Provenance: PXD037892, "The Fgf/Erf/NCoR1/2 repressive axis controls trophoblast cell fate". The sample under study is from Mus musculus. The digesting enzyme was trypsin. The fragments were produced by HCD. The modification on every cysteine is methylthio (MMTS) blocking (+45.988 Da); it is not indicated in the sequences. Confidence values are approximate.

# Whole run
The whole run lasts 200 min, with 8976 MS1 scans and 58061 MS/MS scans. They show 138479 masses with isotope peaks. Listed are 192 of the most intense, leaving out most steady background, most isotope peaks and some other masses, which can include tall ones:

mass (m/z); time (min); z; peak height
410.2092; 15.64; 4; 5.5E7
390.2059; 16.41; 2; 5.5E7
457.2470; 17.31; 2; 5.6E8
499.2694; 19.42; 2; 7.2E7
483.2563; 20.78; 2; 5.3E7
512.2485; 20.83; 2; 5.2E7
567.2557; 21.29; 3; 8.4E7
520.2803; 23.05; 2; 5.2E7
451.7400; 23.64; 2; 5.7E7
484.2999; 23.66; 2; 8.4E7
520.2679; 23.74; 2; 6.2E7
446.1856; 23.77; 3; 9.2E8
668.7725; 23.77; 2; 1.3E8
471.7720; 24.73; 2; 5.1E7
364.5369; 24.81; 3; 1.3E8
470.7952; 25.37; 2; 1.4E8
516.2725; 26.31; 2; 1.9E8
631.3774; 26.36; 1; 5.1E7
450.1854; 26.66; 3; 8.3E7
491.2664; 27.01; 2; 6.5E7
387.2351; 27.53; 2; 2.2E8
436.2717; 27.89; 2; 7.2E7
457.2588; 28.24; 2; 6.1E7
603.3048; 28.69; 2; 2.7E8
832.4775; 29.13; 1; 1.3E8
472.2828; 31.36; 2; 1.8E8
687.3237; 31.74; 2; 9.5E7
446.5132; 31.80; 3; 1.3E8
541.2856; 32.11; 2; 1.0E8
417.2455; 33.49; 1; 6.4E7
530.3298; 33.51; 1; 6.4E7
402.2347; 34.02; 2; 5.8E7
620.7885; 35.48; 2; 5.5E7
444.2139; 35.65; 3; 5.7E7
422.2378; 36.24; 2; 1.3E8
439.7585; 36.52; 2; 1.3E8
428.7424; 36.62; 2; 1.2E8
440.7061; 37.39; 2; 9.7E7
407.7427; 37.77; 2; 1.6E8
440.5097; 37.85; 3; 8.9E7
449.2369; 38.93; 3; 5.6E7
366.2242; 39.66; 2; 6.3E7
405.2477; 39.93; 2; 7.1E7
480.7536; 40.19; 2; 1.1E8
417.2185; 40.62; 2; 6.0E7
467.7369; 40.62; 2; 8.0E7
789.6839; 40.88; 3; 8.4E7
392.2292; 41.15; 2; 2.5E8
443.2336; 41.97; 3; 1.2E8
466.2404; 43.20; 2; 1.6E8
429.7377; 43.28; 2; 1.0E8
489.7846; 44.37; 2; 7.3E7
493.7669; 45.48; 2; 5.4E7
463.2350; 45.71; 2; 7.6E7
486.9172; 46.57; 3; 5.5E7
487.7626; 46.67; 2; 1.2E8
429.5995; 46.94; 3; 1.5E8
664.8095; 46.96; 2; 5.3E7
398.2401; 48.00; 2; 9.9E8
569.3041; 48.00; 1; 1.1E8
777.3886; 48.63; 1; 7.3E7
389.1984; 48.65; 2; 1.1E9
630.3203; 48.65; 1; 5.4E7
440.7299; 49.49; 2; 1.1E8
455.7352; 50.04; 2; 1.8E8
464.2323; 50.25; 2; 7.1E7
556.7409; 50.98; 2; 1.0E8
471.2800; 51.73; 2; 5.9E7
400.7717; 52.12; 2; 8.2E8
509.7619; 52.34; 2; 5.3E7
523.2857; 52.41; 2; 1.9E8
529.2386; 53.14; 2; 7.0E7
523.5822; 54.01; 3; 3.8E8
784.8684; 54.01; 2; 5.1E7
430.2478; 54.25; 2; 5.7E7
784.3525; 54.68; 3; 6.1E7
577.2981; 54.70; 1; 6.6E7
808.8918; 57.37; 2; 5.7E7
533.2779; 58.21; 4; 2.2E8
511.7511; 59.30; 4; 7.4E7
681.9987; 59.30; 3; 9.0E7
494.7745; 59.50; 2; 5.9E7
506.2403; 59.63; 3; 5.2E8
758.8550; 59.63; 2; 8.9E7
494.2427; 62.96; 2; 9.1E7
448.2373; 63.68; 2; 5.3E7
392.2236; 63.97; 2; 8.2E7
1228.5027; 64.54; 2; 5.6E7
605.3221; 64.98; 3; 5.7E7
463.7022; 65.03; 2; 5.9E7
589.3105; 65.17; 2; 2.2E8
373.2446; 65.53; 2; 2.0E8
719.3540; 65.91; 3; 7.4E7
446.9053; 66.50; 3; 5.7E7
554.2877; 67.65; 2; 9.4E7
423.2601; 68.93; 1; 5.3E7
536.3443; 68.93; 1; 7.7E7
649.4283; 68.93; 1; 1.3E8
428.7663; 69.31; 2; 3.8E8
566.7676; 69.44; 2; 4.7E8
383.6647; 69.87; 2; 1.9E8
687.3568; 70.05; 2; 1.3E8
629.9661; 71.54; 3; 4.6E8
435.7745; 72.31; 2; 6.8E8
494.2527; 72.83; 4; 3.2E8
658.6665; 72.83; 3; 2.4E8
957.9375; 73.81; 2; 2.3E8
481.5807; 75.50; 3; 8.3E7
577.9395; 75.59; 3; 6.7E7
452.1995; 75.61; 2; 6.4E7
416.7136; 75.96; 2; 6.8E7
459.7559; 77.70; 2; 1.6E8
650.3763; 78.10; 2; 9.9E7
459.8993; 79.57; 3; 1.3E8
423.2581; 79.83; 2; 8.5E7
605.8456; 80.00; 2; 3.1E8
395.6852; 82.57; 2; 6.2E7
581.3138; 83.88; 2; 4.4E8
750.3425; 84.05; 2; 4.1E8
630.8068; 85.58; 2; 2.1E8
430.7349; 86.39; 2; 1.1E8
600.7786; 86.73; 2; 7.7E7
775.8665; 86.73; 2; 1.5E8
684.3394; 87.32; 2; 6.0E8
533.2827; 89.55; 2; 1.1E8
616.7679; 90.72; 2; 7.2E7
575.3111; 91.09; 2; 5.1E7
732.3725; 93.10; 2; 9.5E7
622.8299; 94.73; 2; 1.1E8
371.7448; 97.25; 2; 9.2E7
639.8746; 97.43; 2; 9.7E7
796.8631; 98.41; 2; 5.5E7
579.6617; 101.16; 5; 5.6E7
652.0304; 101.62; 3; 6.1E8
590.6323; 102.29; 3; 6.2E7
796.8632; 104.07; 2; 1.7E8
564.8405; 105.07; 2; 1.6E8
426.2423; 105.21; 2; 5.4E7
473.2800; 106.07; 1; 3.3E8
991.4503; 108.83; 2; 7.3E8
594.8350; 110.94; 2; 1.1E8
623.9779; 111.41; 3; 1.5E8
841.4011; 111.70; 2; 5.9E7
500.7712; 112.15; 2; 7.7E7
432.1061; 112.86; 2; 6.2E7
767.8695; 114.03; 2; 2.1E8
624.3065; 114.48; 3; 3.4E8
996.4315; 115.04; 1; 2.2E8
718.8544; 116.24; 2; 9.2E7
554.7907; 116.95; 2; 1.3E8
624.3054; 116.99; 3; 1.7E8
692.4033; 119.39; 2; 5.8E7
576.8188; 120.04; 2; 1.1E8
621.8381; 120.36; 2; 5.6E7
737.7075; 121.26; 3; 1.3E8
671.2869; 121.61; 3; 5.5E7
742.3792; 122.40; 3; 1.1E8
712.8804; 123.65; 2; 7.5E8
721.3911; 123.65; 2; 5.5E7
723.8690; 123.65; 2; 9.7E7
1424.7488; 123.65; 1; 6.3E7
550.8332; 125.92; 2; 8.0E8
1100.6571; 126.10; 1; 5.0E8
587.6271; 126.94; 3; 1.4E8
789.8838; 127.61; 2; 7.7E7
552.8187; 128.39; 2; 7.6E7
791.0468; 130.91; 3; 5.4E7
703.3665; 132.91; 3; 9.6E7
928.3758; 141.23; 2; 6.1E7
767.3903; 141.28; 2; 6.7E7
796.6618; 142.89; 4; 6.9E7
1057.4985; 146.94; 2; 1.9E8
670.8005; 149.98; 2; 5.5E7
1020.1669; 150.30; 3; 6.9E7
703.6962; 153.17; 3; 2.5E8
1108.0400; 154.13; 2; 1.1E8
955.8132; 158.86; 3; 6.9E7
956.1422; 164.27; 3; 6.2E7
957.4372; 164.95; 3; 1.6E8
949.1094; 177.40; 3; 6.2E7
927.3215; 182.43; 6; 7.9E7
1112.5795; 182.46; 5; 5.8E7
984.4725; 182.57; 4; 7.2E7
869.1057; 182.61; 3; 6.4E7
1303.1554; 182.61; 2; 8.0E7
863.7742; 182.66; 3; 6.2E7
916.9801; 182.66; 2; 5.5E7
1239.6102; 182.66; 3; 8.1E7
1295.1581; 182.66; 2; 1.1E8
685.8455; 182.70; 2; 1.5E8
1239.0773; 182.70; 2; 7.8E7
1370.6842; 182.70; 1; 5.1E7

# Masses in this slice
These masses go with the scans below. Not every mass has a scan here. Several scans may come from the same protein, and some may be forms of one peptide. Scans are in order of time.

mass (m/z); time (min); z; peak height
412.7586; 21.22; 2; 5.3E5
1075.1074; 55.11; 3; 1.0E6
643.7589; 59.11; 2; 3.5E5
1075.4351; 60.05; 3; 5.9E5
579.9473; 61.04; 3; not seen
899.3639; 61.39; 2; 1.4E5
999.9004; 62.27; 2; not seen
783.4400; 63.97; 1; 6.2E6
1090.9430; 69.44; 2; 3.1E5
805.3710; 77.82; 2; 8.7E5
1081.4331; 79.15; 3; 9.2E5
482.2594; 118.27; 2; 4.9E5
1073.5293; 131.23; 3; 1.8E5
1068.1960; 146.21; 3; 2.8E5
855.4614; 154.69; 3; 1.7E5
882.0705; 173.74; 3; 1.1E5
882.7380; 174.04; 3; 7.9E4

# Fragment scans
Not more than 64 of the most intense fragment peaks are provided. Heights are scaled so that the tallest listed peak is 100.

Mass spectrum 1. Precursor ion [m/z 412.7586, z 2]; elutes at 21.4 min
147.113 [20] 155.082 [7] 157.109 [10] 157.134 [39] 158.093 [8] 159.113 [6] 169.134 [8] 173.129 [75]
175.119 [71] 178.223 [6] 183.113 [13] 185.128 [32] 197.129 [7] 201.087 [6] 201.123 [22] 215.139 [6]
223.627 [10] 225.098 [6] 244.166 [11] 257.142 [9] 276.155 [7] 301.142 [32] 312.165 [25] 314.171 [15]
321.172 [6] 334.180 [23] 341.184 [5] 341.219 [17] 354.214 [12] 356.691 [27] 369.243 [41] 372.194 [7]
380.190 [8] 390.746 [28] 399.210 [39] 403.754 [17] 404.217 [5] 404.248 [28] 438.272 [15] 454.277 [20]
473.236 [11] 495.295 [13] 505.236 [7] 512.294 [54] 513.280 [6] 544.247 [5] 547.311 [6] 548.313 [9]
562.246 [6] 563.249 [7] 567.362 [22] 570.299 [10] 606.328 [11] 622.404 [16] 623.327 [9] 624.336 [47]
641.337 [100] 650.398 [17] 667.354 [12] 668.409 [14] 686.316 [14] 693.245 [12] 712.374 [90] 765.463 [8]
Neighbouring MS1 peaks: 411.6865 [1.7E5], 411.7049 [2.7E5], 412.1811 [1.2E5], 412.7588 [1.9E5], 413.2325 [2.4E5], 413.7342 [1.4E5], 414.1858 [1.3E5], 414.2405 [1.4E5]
Match: RTPVPVR (confidence 0.95)
Source protein: Interleukin enhancer-binding factor 3 (Ilf3, Q9Z1X4)
Fragment assignments: 157.109 = y1-H2O, 158.093 = y1-NH3, 175.119 = y1, 354.214 = y3-NH3, 403.754 = p-H2O^2, 404.248 = p-NH3^2, 454.277 = b4, 567.362 = y5, 622.404 = a6, 650.398 = b6, 668.409 = y6

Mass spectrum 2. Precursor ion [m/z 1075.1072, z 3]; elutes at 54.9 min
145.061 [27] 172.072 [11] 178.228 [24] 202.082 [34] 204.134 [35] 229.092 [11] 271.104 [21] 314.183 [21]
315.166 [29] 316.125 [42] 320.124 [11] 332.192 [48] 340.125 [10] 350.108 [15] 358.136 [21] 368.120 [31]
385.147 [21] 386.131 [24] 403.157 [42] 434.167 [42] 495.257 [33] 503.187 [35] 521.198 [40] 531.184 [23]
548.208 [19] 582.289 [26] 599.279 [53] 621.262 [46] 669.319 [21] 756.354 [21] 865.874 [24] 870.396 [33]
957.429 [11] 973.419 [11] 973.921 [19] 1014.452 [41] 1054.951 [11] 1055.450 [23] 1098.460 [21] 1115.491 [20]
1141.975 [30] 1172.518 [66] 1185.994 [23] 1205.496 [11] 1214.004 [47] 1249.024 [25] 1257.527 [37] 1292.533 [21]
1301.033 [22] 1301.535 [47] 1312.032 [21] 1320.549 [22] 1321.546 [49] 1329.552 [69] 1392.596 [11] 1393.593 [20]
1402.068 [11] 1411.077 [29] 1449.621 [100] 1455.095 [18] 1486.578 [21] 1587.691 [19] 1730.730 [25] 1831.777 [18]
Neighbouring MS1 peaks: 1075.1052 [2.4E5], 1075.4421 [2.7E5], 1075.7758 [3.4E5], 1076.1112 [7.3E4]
Match: SGGNSYGSSGSSSYNTGSHGGYGTGSGGSSSYQGK (confidence 0.99)
Source protein: Interleukin enhancer-binding factor 3 (Ilf3, Q9Z1X4)
Fragment assignments: 145.061 = b2, 172.072 = int(GN), 202.082 = b3, 204.134 = y2, 229.092 = int(GGN), 314.183 = y3-H2O, 315.166 = y3-NH3, 316.125 = b4, 332.192 = y3, 385.147 = b5-H2O, 386.131 = b5-NH3, 403.157 = b5, 495.257 = y4, 548.208 = b6-H2O, 582.289 = y5, 669.319 = y6, 756.354 = y7, 865.874 = y19^2, 870.396 = y9, 957.429 = y10, 973.419 = y21^2, 973.921 = y21^2 13C, 1014.452 = y11, 1054.951 = y22^2, 1055.450 = y22^2 13C, 1098.460 = y23^2, 1115.491 = y12, 1141.975 = y24^2, 1172.518 = y13, 1205.496 = y26-NH3^2, 1214.004 = y26^2, 1249.024 = y27-NH3^2, 1257.527 = y27^2, 1292.533 = y28-NH3^2, 1301.033 = y28^2, 1301.535 = y28^2 13C, 1320.549 = y29-H2O^2, 1329.552 = y29^2, 1392.596 = y15, 1402.068 = y30-H2O^2, 1411.077 = y30^2, 1449.621 = y16, 1730.730 = y19, 1831.777 = y20

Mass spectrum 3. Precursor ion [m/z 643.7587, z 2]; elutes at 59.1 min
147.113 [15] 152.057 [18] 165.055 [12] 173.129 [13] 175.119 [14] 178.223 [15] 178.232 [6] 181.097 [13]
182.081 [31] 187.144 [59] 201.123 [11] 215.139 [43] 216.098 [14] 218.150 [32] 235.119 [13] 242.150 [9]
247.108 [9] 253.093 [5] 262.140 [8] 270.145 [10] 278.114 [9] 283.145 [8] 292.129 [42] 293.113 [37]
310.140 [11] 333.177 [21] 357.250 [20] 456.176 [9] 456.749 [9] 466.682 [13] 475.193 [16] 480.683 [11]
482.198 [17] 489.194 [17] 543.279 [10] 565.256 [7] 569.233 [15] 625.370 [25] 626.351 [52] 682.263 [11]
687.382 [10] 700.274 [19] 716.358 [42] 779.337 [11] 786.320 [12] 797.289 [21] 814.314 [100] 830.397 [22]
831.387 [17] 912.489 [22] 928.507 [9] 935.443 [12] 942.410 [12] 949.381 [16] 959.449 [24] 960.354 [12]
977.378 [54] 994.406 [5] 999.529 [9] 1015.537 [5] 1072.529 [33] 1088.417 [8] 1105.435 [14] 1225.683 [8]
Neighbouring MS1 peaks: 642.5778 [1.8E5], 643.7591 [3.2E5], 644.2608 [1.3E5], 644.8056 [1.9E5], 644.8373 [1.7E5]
Match: NTEHSMNYQY (confidence 0.99)
Source protein: Interleukin enhancer-binding factor 3 (Ilf3, Q9Z1X4)
Fragment assignments: 182.081 = y1, 216.098 = b2, 292.129 = y2-H2O, 293.113 = y2-NH3, 310.140 = y2, 456.176 = y3-NH3, 480.683 = b8-NH3^2, 482.198 = b4, 489.194 = b8^2, 569.233 = b5, 682.263 = b6-H2O, 700.274 = b6, 786.320 = a7, 797.289 = b7-NH3, 814.314 = b7, 949.381 = a8, 960.354 = b8-NH3, 977.378 = b8, 1088.417 = b9-NH3, 1105.435 = b9

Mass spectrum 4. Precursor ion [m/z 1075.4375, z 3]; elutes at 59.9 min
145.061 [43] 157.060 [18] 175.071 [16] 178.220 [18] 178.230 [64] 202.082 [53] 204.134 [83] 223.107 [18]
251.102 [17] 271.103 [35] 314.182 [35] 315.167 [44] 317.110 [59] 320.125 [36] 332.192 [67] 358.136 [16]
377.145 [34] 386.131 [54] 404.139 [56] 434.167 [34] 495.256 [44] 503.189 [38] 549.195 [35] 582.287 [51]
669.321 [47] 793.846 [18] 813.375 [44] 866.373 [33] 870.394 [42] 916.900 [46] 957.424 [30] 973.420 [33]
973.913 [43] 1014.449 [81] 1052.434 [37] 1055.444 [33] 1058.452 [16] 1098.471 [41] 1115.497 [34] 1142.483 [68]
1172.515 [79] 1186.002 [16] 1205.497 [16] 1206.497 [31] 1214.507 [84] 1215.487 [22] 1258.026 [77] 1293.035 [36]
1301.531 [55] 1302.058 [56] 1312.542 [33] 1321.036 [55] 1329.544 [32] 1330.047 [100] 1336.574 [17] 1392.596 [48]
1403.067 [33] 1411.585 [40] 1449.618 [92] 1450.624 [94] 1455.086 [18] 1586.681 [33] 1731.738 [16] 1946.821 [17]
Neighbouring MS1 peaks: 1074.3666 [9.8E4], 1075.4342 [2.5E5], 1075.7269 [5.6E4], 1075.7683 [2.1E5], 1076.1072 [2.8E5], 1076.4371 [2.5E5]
Match: SGGNSYGSSGSSSYN(+0.98)TGSHGGYGTGSGGSSSYQGK (confidence 0.45)
Source protein: Interleukin enhancer-binding factor 3 (Ilf3, Q9Z1X4), if the peptide is right
Fragment assignments: 145.061 = b2, 157.060 = int(SS-H2O), 175.071 = int(SS), 202.082 = b3, 204.134 = y2, 223.107 = int(SY-CO), 251.102 = int(SY), 314.182 = y3-H2O, 315.167 = y3-NH3, 332.192 = y3, 386.131 = b5-NH3, 495.256 = y4, 549.195 = b6-NH3, 582.287 = y5, 669.321 = y6, 793.846 = y17^2, 813.375 = y8, 870.394 = y9, 957.424 = y10, 973.913 = y21^2, 1014.449 = y11, 1055.444 = y22^2, 1098.471 = y12-NH3, 1115.497 = y12, 1142.483 = y24^2, 1172.515 = y13, 1186.002 = y25^2, 1205.497 = y26-H2O^2, 1214.507 = y26^2, 1258.026 = y27^2, 1293.035 = y28-NH3^2, 1301.531 = y28^2, 1321.036 = y29-H2O^2, 1330.047 = y29^2, 1392.596 = y15, 1403.067 = y30-NH3^2, 1411.585 = y30^2, 1449.618 = y16, 1450.624 = y16 13C, 1455.086 = y31^2, 1586.681 = y17, 1946.821 = y21

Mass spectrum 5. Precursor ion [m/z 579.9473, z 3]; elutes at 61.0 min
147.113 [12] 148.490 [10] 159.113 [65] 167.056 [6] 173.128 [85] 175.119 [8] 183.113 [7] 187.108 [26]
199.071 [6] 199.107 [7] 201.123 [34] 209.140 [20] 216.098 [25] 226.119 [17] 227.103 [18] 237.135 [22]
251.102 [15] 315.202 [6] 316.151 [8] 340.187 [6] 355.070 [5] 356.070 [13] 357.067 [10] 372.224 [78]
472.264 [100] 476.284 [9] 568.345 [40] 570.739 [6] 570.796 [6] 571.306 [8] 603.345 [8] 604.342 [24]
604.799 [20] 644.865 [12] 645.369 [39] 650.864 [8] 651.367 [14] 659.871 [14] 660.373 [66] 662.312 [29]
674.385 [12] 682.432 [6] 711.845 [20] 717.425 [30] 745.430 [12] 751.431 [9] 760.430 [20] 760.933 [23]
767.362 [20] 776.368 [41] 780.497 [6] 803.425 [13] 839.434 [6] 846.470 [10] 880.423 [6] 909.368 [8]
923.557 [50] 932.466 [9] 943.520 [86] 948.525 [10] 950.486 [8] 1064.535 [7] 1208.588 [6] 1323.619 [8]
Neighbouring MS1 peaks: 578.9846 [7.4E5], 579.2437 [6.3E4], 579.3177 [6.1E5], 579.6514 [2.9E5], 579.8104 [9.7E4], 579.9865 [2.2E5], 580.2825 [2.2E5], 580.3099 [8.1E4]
Match: SVEVDGSNFEASGPSKK (confidence 0.99)
Source protein: Interleukin enhancer-binding factor 3 (Ilf3, Q9Z1X4)
Fragment assignments: 147.113 = y1, 159.113 = a2, 187.108 = b2, 216.098 = int(ASG), 316.151 = b3, 603.345 = y6, 604.799 = y12^2, 662.312 = y13^2, 674.385 = y7, 711.845 = y14^2, 767.362 = y15-H2O^2, 776.368 = y15^2, 803.425 = y8, 950.486 = y9, 1064.535 = y10, 1208.588 = y12, 1323.619 = y13

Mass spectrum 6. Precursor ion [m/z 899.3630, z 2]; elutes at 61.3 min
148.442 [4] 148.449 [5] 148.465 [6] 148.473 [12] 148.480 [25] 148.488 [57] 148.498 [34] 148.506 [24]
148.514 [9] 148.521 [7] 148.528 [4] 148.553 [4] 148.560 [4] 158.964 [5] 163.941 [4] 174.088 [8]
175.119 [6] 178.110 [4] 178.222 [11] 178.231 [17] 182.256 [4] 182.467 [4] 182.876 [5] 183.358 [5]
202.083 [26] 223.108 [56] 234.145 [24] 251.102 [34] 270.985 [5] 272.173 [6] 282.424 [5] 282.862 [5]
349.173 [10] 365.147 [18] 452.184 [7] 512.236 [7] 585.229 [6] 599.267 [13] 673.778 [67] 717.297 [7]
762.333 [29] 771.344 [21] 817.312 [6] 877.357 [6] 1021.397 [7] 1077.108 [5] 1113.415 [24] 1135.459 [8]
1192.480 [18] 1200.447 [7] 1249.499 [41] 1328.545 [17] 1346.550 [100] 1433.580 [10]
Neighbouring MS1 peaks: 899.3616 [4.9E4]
Match: SYNSPGGGGGSDYSYDSK (confidence 0.99)
Source protein: Interleukin enhancer-binding factor 3 (Ilf3, Q9Z1X4)
Fragment assignments: 174.088 = int(NS-CO), 202.083 = int(NS), 223.108 = a2, 234.145 = y2, 251.102 = b2, 349.173 = y3, 365.147 = b3, 452.184 = b4, 512.236 = y4, 599.267 = y5, 673.778 = y14^2, 717.297 = y15^2, 762.333 = y6, 817.312 = b10-NH3, 877.357 = y7, 1135.459 = y11, 1192.480 = y12, 1249.499 = y13, 1328.545 = y14-H2O, 1346.550 = y14, 1433.580 = y15

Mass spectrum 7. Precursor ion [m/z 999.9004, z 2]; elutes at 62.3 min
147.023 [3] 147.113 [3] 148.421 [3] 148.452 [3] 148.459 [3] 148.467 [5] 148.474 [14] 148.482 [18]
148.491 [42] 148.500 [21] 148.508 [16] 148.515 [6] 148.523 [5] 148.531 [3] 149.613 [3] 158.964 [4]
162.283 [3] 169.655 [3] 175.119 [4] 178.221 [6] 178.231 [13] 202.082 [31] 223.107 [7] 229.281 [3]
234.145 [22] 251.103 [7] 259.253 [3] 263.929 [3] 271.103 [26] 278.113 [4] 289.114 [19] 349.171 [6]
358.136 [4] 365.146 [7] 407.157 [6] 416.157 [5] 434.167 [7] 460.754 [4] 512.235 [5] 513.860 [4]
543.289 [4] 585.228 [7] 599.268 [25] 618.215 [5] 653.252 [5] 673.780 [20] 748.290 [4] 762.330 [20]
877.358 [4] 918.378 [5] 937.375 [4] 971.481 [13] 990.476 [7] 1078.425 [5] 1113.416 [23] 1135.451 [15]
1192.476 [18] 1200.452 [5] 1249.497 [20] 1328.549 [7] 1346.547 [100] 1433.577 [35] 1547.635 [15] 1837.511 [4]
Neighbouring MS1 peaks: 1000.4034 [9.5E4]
Against scan 6, the neutral mass is about 201.07 Da heavier. Shared peaks include scan 6's y6, y7, y11, y12, y13, y14, y14^2 and y15. Shifted by that mass: scan 6's b4 to 653.252 (b6 here).
Match: SNSYNSPGGGGGSDYSYDSK (confidence 0.99)
Source protein: Interleukin enhancer-binding factor 3 (Ilf3, Q9Z1X4)
Fragment assignments: 147.113 = y1, 202.082 = b2, 223.107 = int(SY-CO), 234.145 = y2, 251.103 = int(SY), 271.103 = b3-H2O, 278.113 = int(YN), 289.114 = b3, 349.171 = y3, 365.146 = int(NSY), 434.167 = b4-H2O, 512.235 = y4, 599.268 = y5, 653.252 = b6, 673.780 = y14^2, 762.330 = y6, 877.358 = y7, 1078.425 = y10, 1135.451 = y11, 1192.476 = y12, 1249.497 = y13, 1328.549 = y14-H2O, 1346.547 = y14, 1433.577 = y15, 1547.635 = y16

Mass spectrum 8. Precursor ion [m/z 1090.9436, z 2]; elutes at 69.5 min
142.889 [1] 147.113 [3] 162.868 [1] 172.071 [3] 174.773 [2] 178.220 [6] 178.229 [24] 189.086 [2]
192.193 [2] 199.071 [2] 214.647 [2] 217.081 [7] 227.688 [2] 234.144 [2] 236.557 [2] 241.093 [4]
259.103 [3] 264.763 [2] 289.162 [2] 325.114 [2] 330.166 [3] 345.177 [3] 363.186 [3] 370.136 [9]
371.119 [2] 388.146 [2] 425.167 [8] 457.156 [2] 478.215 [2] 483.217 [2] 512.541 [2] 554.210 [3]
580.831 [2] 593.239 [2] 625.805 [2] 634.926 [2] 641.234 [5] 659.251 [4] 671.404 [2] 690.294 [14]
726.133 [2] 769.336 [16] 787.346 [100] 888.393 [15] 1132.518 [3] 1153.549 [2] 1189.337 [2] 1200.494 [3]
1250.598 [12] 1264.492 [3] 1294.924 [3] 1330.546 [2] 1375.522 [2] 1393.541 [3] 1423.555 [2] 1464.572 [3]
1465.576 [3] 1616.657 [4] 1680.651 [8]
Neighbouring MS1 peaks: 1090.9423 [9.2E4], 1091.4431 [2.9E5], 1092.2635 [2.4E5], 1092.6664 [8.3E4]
Match: GNSELSEAENM(+15.99)DTPPDDESK (confidence 0.99)
Source protein: Interleukin enhancer-binding factor 3 (Ilf3, Q9Z1X4)
Fragment assignments: 147.113 = y1, 172.071 = b2, 189.086 = int(SE-CO), 199.071 = int(SE-H2O), 217.081 = int(SE), 234.144 = y2, 241.093 = b3-H2O, 259.103 = b3, 330.166 = int(SEL), 345.177 = y3-H2O, 363.186 = y3, 370.136 = b4-H2O, 371.119 = b4-NH3, 388.146 = b4, 425.167 = int(PPDD), 457.156 = int(PDDE), 478.215 = y4, 483.217 = b5-H2O, 554.210 = int(PPDDE), 593.239 = y5, 690.294 = y6, 769.336 = y7-H2O, 787.346 = y7, 888.393 = y8, 1200.494 = y11-CH4SO, 1264.492 = y11, 1330.546 = b13-CH4SO, 1375.522 = y12-H2O, 1393.541 = y12, 1464.572 = y13, 1465.576 = y13 13C, 1616.657 = y15-CH4SO, 1680.651 = y15

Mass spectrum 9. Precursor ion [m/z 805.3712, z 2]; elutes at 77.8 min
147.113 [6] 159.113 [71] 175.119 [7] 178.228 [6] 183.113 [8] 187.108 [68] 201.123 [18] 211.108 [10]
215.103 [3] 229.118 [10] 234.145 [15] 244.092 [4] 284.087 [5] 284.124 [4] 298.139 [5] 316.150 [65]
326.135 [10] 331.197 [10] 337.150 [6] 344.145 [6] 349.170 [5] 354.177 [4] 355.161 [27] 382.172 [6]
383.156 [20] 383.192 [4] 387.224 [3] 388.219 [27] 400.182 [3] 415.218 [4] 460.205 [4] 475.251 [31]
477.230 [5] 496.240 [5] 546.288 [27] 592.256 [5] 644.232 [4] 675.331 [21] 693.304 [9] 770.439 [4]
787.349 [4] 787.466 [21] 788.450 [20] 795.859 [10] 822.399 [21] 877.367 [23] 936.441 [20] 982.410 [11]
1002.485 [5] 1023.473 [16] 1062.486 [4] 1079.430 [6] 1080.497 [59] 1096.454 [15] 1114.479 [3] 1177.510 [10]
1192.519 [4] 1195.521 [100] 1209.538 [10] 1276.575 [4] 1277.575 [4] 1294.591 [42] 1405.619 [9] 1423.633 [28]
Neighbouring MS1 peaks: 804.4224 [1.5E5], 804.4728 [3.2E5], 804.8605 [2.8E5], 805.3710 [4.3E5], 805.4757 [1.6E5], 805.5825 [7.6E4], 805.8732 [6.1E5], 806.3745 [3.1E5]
Relative to scan 5, the neutral mass is about 128.09 Da lighter. The peaks in common include scan 5's b2, b3 and y1. Shifted by that mass: that scan's y6 to 475.251 (y5 here), y7 to 546.288 (y6 here), y8 to 675.331 (y7 here), y9 to 822.399 (y8 here), y10 to 936.441 (y9 here).
Match: SVEVDGSNFEASGPSK (confidence 0.99)
Source protein: Interleukin enhancer-binding factor 3 (Ilf3, Q9Z1X4)
Fragment assignments: 147.113 = y1, 159.113 = a2, 187.108 = b2, 201.123 = int(VE-CO), 211.108 = int(VE-H2O), 215.103 = int(VD), 229.118 = int(VE), 234.145 = y2, 298.139 = b3-H2O, 316.150 = b3, 326.135 = int(EVD-H2O), 331.197 = y3, 344.145 = int(EVD), 387.224 = a4, 388.219 = y4, 415.218 = b4, 475.251 = y5, 546.288 = y6, 675.331 = y7, 822.399 = y8, 936.441 = y9, 1023.473 = y10, 1062.486 = y11-H2O, 1080.497 = y11, 1177.510 = y12-H2O, 1195.521 = y12, 1276.575 = y13-H2O, 1277.575 = y13-NH3, 1294.591 = y13, 1405.619 = y14-H2O, 1423.633 = y14

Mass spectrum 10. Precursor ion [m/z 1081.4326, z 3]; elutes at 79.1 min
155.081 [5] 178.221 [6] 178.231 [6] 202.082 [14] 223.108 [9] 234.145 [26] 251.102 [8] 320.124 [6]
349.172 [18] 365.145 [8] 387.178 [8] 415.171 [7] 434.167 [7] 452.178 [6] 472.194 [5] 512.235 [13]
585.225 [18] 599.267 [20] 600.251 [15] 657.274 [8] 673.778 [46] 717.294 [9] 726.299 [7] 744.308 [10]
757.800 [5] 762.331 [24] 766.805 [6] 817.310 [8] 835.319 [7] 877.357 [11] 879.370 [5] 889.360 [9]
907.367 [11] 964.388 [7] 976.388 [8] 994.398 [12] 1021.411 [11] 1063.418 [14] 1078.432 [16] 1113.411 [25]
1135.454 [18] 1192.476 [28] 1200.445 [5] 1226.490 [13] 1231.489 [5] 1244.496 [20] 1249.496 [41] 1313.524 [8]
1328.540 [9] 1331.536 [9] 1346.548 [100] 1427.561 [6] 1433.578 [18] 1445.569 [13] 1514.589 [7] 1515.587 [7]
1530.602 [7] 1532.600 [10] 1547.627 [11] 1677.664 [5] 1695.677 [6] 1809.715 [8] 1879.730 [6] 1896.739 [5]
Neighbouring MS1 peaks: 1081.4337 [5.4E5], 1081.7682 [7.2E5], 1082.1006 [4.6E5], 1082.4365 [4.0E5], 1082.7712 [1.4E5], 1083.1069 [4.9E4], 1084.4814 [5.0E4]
Relative to scan 7, the neutral mass is about 1243.49 Da heavier. Recurring here: scan 7's y10, y11, y12, y13, y14, y14^2, y15 and y16. Shifted by that mass: that scan's b2 to 1445.569 (b14 here), b3 to 1532.600 (b15 here), b6 to 1896.739 (b18 here).
Match: GYGHGQGSYSSYSNSYNSPGGGGGSDYSYDSK (confidence 0.99)
Source protein: Interleukin enhancer-binding factor 3 (Ilf3, Q9Z1X4)
Fragment assignments: 155.081 = int(PG), 202.082 = int(SN), 223.108 = int(SY-CO), 234.145 = y2, 251.102 = int(SY), 349.172 = y3, 365.145 = int(YSN), 387.178 = a4, 415.171 = b4, 452.178 = int(SYSN), 472.194 = b5, 512.235 = y4, 599.267 = y5, 600.251 = b6, 657.274 = b7, 673.778 = y14^2, 717.294 = y15^2, 726.299 = b8-H2O, 744.308 = b8, 757.800 = b15-H2O^2, 762.331 = y6, 766.805 = b15^2, 877.357 = y7, 879.370 = a9, 889.360 = b9-H2O, 907.367 = b9, 964.388 = y8, 976.388 = b10-H2O, 994.398 = b10, 1021.411 = y9, 1063.418 = b11-H2O, 1078.432 = y10, 1135.454 = y11, 1192.476 = y12, 1226.490 = b12-H2O, 1231.489 = y13-H2O, 1244.496 = b12, 1249.496 = y13, 1313.524 = b13-H2O, 1328.540 = y14-H2O, 1331.536 = b13, 1346.548 = y14, 1427.561 = b14-H2O, 1433.578 = y15, 1445.569 = b14, 1514.589 = b15-H2O, 1515.587 = b15-NH3, 1530.602 = y16-NH3, 1532.600 = b15, 1547.627 = y16, 1677.664 = b16-H2O, 1695.677 = b16, 1809.715 = b17, 1879.730 = b18-NH3, 1896.739 = b18

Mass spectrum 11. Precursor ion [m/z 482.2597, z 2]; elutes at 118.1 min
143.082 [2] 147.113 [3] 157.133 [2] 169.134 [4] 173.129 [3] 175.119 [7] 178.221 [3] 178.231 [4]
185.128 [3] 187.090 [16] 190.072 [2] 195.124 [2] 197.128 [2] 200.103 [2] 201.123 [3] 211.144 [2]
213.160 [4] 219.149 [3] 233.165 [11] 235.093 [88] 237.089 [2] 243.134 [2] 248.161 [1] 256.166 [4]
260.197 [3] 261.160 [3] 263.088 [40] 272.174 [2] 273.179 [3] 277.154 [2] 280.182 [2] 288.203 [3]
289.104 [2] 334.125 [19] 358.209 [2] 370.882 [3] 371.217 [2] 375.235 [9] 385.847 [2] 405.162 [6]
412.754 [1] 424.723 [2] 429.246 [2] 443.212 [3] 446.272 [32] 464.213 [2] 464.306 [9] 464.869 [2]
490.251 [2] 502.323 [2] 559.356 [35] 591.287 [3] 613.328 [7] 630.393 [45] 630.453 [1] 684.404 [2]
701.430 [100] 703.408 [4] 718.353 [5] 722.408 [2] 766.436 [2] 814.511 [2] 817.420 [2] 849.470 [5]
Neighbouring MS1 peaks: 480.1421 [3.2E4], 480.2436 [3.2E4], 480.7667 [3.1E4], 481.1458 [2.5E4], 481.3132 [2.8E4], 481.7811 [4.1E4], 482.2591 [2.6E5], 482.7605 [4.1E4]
Match: CLAALASLR (confidence 0.99)
Source protein: Interleukin enhancer-binding factor 3 (Ilf3, Q9Z1X4)
Fragment assignments: 143.082 = int(AA), 157.133 = int(LA-CO), 173.129 = int(SL-CO), 175.119 = y1, 185.128 = int(LA), 201.123 = int(SL), 235.093 = a2, 256.166 = int(LAA), 263.088 = b2, 280.182 = y5^2, 288.203 = y2, 334.125 = b3, 358.209 = y3-NH3, 375.235 = y3, 405.162 = b4, 429.246 = y4-NH3, 446.272 = y4, 559.356 = y5, 630.393 = y6, 684.404 = y7-NH3, 701.430 = y7, 814.511 = y8

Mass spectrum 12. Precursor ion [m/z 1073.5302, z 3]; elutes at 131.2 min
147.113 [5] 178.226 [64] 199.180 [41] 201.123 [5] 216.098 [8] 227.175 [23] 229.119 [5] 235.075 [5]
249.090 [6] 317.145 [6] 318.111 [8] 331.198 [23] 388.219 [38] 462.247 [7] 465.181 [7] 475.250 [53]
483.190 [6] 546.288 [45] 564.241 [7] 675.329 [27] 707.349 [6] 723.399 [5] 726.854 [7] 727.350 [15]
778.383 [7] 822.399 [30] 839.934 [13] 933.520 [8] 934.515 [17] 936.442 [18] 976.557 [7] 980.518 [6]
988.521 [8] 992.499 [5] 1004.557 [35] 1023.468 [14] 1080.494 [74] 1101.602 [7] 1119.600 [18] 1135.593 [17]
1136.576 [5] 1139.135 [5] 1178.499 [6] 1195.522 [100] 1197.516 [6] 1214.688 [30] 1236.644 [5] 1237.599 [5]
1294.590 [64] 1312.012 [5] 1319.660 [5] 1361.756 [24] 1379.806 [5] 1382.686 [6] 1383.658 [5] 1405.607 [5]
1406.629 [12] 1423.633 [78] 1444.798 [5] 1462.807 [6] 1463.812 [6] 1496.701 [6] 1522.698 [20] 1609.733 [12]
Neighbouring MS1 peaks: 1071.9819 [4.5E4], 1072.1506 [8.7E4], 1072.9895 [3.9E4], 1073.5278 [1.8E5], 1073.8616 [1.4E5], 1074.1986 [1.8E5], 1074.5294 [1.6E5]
Compared with scan 9, this peptide measures about 1608.84 Da heavier. Shared peaks include that scan's y7, y8, y9, y10, y11, y12, y13 and y14.
Match: LISQTGPVHAPIFTM(+15.99)SVEVDGSNFEASGPSK (confidence 0.99)
Source protein: Interleukin enhancer-binding factor 3 (Ilf3, Q9Z1X4)
Fragment assignments: 147.113 = y1, 199.180 = a2, 201.123 = int(IS), 216.098 = int(SQ), 227.175 = b2, 229.119 = int(VE), 235.075 = int(M(+15.99)S), 249.090 = int(TM(+15.99)), 317.145 = int(SQT), 331.198 = y3, 388.219 = y4, 475.250 = y5, 483.190 = int(FTM(+15.99)S), 546.288 = y6, 675.329 = y7, 723.399 = b14-NH3^2, 822.399 = y8, 839.934 = b16-H2O^2, 933.520 = b9, 936.442 = y9, 976.557 = a10, 1004.557 = b10, 1023.468 = y10, 1080.494 = y11, 1101.602 = b11, 1178.499 = y12-NH3, 1195.522 = y12, 1214.688 = b12, 1294.590 = y13, 1361.756 = b13, 1423.633 = y14, 1444.798 = b14-H2O, 1462.807 = b14, 1463.812 = b14 13C, 1496.701 = y29^2, 1522.698 = y15, 1609.733 = y16

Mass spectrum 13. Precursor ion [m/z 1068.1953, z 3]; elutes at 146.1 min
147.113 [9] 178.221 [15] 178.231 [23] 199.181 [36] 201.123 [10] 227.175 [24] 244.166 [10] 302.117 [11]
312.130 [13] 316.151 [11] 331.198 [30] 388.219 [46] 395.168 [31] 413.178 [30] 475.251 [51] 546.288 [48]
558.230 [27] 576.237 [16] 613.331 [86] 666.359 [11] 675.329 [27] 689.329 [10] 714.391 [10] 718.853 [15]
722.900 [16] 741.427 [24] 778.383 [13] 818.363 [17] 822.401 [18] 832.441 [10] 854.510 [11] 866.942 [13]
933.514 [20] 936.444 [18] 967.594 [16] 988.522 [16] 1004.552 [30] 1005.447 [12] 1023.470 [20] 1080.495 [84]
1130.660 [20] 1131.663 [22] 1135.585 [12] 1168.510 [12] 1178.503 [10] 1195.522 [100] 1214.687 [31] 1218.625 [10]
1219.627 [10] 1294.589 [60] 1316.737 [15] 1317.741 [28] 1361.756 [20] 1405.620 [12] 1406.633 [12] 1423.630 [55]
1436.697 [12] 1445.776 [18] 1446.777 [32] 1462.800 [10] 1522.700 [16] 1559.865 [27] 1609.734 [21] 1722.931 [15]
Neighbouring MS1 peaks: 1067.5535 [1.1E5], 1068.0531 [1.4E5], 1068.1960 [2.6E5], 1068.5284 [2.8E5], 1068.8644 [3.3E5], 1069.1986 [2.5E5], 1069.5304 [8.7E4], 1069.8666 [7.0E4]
Against scan 12, this peptide measures about 16.00 Da lighter. Recurring here: that scan's y9, y10, y11, y12, y13, y14, y15 and y16.
Match: LISQTGPVHAPIFTMSVEVDGSNFEASGPSK (confidence 0.99)
Source protein: Interleukin enhancer-binding factor 3 (Ilf3, Q9Z1X4)
Fragment assignments: 147.113 = y1, 199.181 = a2, 201.123 = int(IS), 227.175 = b2, 316.151 = int(SVE), 331.198 = y3, 388.219 = y4, 475.251 = y5, 546.288 = y6, 675.329 = y7, 722.900 = b14-H2O^2, 822.401 = y8, 933.514 = b9, 936.444 = y9, 1004.552 = b10, 1023.470 = y10, 1080.495 = y11, 1178.503 = y12-NH3, 1195.522 = y12, 1214.687 = b12, 1294.589 = y13, 1361.756 = b13, 1405.620 = y14-H2O, 1406.633 = y14-H2O 13C, 1423.630 = y14, 1436.697 = b28^2, 1445.776 = b14-NH3, 1462.800 = b14, 1522.700 = y15, 1609.734 = y16

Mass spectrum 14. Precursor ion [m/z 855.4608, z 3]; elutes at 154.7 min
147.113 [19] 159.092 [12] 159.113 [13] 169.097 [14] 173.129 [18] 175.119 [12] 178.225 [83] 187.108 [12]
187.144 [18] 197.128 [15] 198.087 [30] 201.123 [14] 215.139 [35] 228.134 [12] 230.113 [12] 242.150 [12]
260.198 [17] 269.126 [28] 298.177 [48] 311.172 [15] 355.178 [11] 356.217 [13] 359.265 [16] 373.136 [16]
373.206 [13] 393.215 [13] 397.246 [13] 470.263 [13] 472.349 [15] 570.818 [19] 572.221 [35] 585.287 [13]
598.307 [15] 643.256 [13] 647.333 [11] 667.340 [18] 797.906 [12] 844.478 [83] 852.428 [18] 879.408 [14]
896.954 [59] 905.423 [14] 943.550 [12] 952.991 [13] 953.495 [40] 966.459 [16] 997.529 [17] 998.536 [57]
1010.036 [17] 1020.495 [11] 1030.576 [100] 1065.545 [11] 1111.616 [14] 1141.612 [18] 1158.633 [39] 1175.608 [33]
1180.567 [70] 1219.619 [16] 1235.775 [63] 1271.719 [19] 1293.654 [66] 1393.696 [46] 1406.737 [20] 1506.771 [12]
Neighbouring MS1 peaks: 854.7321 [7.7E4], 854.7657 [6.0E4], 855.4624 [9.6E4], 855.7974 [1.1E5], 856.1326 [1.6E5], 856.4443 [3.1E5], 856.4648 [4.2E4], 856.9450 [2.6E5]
Match: LTTVTEDKYEILQSVDDAAIVIK (confidence 0.99)
Source protein: Interleukin enhancer-binding factor 3 (Ilf3, Q9Z1X4)
Fragment assignments: 147.113 = y1, 159.113 = int(SV-CO), 169.097 = int(SV-H2O), 173.129 = int(TV-CO), 187.108 = int(SV), 187.144 = a2, 197.128 = b2-H2O, 201.123 = int(TV), 215.139 = b2, 242.150 = int(LQ), 260.198 = y2, 298.177 = b3-H2O, 356.217 = int(EIL), 359.265 = y3, 373.136 = int(DDAA), 397.246 = b4-H2O, 472.349 = y4, 570.818 = y11-H2O^2, 647.333 = b11^2, 844.478 = y8, 943.550 = y9, 1030.576 = y10, 1141.612 = y11-NH3, 1158.633 = y11, 1175.608 = y21^2, 1180.567 = b10, 1271.719 = y12, 1293.654 = b11, 1406.737 = b12

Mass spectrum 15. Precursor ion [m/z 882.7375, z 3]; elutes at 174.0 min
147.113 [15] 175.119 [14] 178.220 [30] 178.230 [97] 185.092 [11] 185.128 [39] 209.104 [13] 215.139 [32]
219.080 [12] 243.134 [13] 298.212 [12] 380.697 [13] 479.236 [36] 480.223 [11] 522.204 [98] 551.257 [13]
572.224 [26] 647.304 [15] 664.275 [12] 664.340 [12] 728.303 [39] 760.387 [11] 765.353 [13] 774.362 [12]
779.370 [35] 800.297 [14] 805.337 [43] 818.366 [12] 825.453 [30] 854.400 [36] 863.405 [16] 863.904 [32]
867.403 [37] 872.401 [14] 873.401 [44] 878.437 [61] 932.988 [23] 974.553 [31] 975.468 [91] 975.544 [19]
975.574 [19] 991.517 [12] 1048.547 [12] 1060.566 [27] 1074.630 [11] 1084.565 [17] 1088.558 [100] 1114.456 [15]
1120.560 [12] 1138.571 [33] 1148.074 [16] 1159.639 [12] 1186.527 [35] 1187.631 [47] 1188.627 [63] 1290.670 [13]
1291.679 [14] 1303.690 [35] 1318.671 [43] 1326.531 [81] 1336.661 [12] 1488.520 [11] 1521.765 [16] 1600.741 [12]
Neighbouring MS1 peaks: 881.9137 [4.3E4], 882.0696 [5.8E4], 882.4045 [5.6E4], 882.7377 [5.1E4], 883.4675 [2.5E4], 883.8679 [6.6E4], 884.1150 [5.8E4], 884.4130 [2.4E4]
Match: RVLECLASGIVMPDGSGIYDPCEK picked at isotope +2 (confidence 0.90)
Source protein: Interleukin enhancer-binding factor 3 (Ilf3, Q9Z1X4)
Fragment assignments: 147.113 = y1, 380.697 = b6^2, 479.236 = b9-H2O^2, 522.204 = y4, 647.304 = b5, 760.387 = b6, 800.297 = y6, 975.468 = b9, 1060.566 = a10, 1088.558 = b10, 1114.456 = y10, 1159.639 = a11, 1187.631 = b11, 1188.627 = b11 13C, 1290.670 = a12, 1291.679 = a12 13C, 1318.671 = b12, 1326.531 = y12

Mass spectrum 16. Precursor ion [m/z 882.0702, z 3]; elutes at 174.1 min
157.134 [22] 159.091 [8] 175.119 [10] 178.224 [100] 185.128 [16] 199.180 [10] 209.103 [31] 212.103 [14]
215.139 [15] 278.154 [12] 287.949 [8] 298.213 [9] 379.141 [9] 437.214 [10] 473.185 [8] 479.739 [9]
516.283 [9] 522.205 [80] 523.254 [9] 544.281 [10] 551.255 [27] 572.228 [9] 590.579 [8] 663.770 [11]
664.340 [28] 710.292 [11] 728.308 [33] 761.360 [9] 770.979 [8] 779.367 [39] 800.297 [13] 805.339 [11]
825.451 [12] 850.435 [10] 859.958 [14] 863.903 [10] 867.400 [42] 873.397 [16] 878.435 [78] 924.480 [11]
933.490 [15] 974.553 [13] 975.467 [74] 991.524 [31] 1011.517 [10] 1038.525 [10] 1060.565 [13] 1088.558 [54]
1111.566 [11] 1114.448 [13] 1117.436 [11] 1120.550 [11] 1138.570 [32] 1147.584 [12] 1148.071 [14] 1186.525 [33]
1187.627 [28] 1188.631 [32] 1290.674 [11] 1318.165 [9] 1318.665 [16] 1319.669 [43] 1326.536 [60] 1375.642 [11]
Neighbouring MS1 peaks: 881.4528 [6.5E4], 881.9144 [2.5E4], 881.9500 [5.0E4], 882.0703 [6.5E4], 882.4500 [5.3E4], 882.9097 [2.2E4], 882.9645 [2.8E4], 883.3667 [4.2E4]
Match: RVLECLASGIVMPDGSGIYDPCEK (confidence 0.90)
Source protein: Interleukin enhancer-binding factor 3 (Ilf3, Q9Z1X4)
Fragment assignments: 522.205 = y4, 663.770 = y12^2, 800.297 = y6, 975.467 = b9, 1060.565 = a10, 1088.558 = b10, 1114.448 = y10, 1187.627 = b11, 1188.631 = b11 13C, 1290.674 = a12, 1318.665 = b12, 1326.536 = y12

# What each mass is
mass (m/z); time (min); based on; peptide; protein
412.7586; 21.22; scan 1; RTPVPVR; Ilf3
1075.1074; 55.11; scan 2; SGGNSYGSSGSSSYNTGSHGGYGTGSGGSSSYQGK; Ilf3
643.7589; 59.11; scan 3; NTEHSMNYQY; Ilf3
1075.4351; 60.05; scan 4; SGGNSYGSSGSSSYN(+0.98)TGSHGGYGTGSGGSSSYQGK (only a guess); Ilf3, if the peptide is right
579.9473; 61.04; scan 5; SVEVDGSNFEASGPSKK; Ilf3
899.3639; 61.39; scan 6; SYNSPGGGGGSDYSYDSK; Ilf3
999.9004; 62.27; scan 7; SNSYNSPGGGGGSDYSYDSK; Ilf3
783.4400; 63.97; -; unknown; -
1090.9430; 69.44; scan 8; GNSELSEAENM(+15.99)DTPPDDESK; Ilf3
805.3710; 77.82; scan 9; SVEVDGSNFEASGPSK; Ilf3
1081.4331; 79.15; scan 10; GYGHGQGSYSSYSNSYNSPGGGGGSDYSYDSK; Ilf3
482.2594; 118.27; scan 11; CLAALASLR; Ilf3
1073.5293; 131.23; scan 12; LISQTGPVHAPIFTM(+15.99)SVEVDGSNFEASGPSK; Ilf3
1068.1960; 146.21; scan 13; LISQTGPVHAPIFTMSVEVDGSNFEASGPSK; Ilf3
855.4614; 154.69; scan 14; LTTVTEDKYEILQSVDDAAIVIK; Ilf3
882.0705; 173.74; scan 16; RVLECLASGIVMPDGSGIYDPCEK; Ilf3
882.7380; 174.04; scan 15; RVLECLASGIVMPDGSGIYDPCEK picked at isotope +2; Ilf3

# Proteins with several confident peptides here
- Scans 1, 2, 3, 5, 6, 7, 8, 9, 10, 11, 12, 13, 14, 15 and 16: 13 peptides of Interleukin enhancer-binding factor 3 (Ilf3, Q9Z1X4). These scans cover residues 55-74, 136-158, 203-211, 274-297, 420-451, 603-609, 777-808, 818-852 and 888-897 of its 898 residues. Scan 4 may belong here too.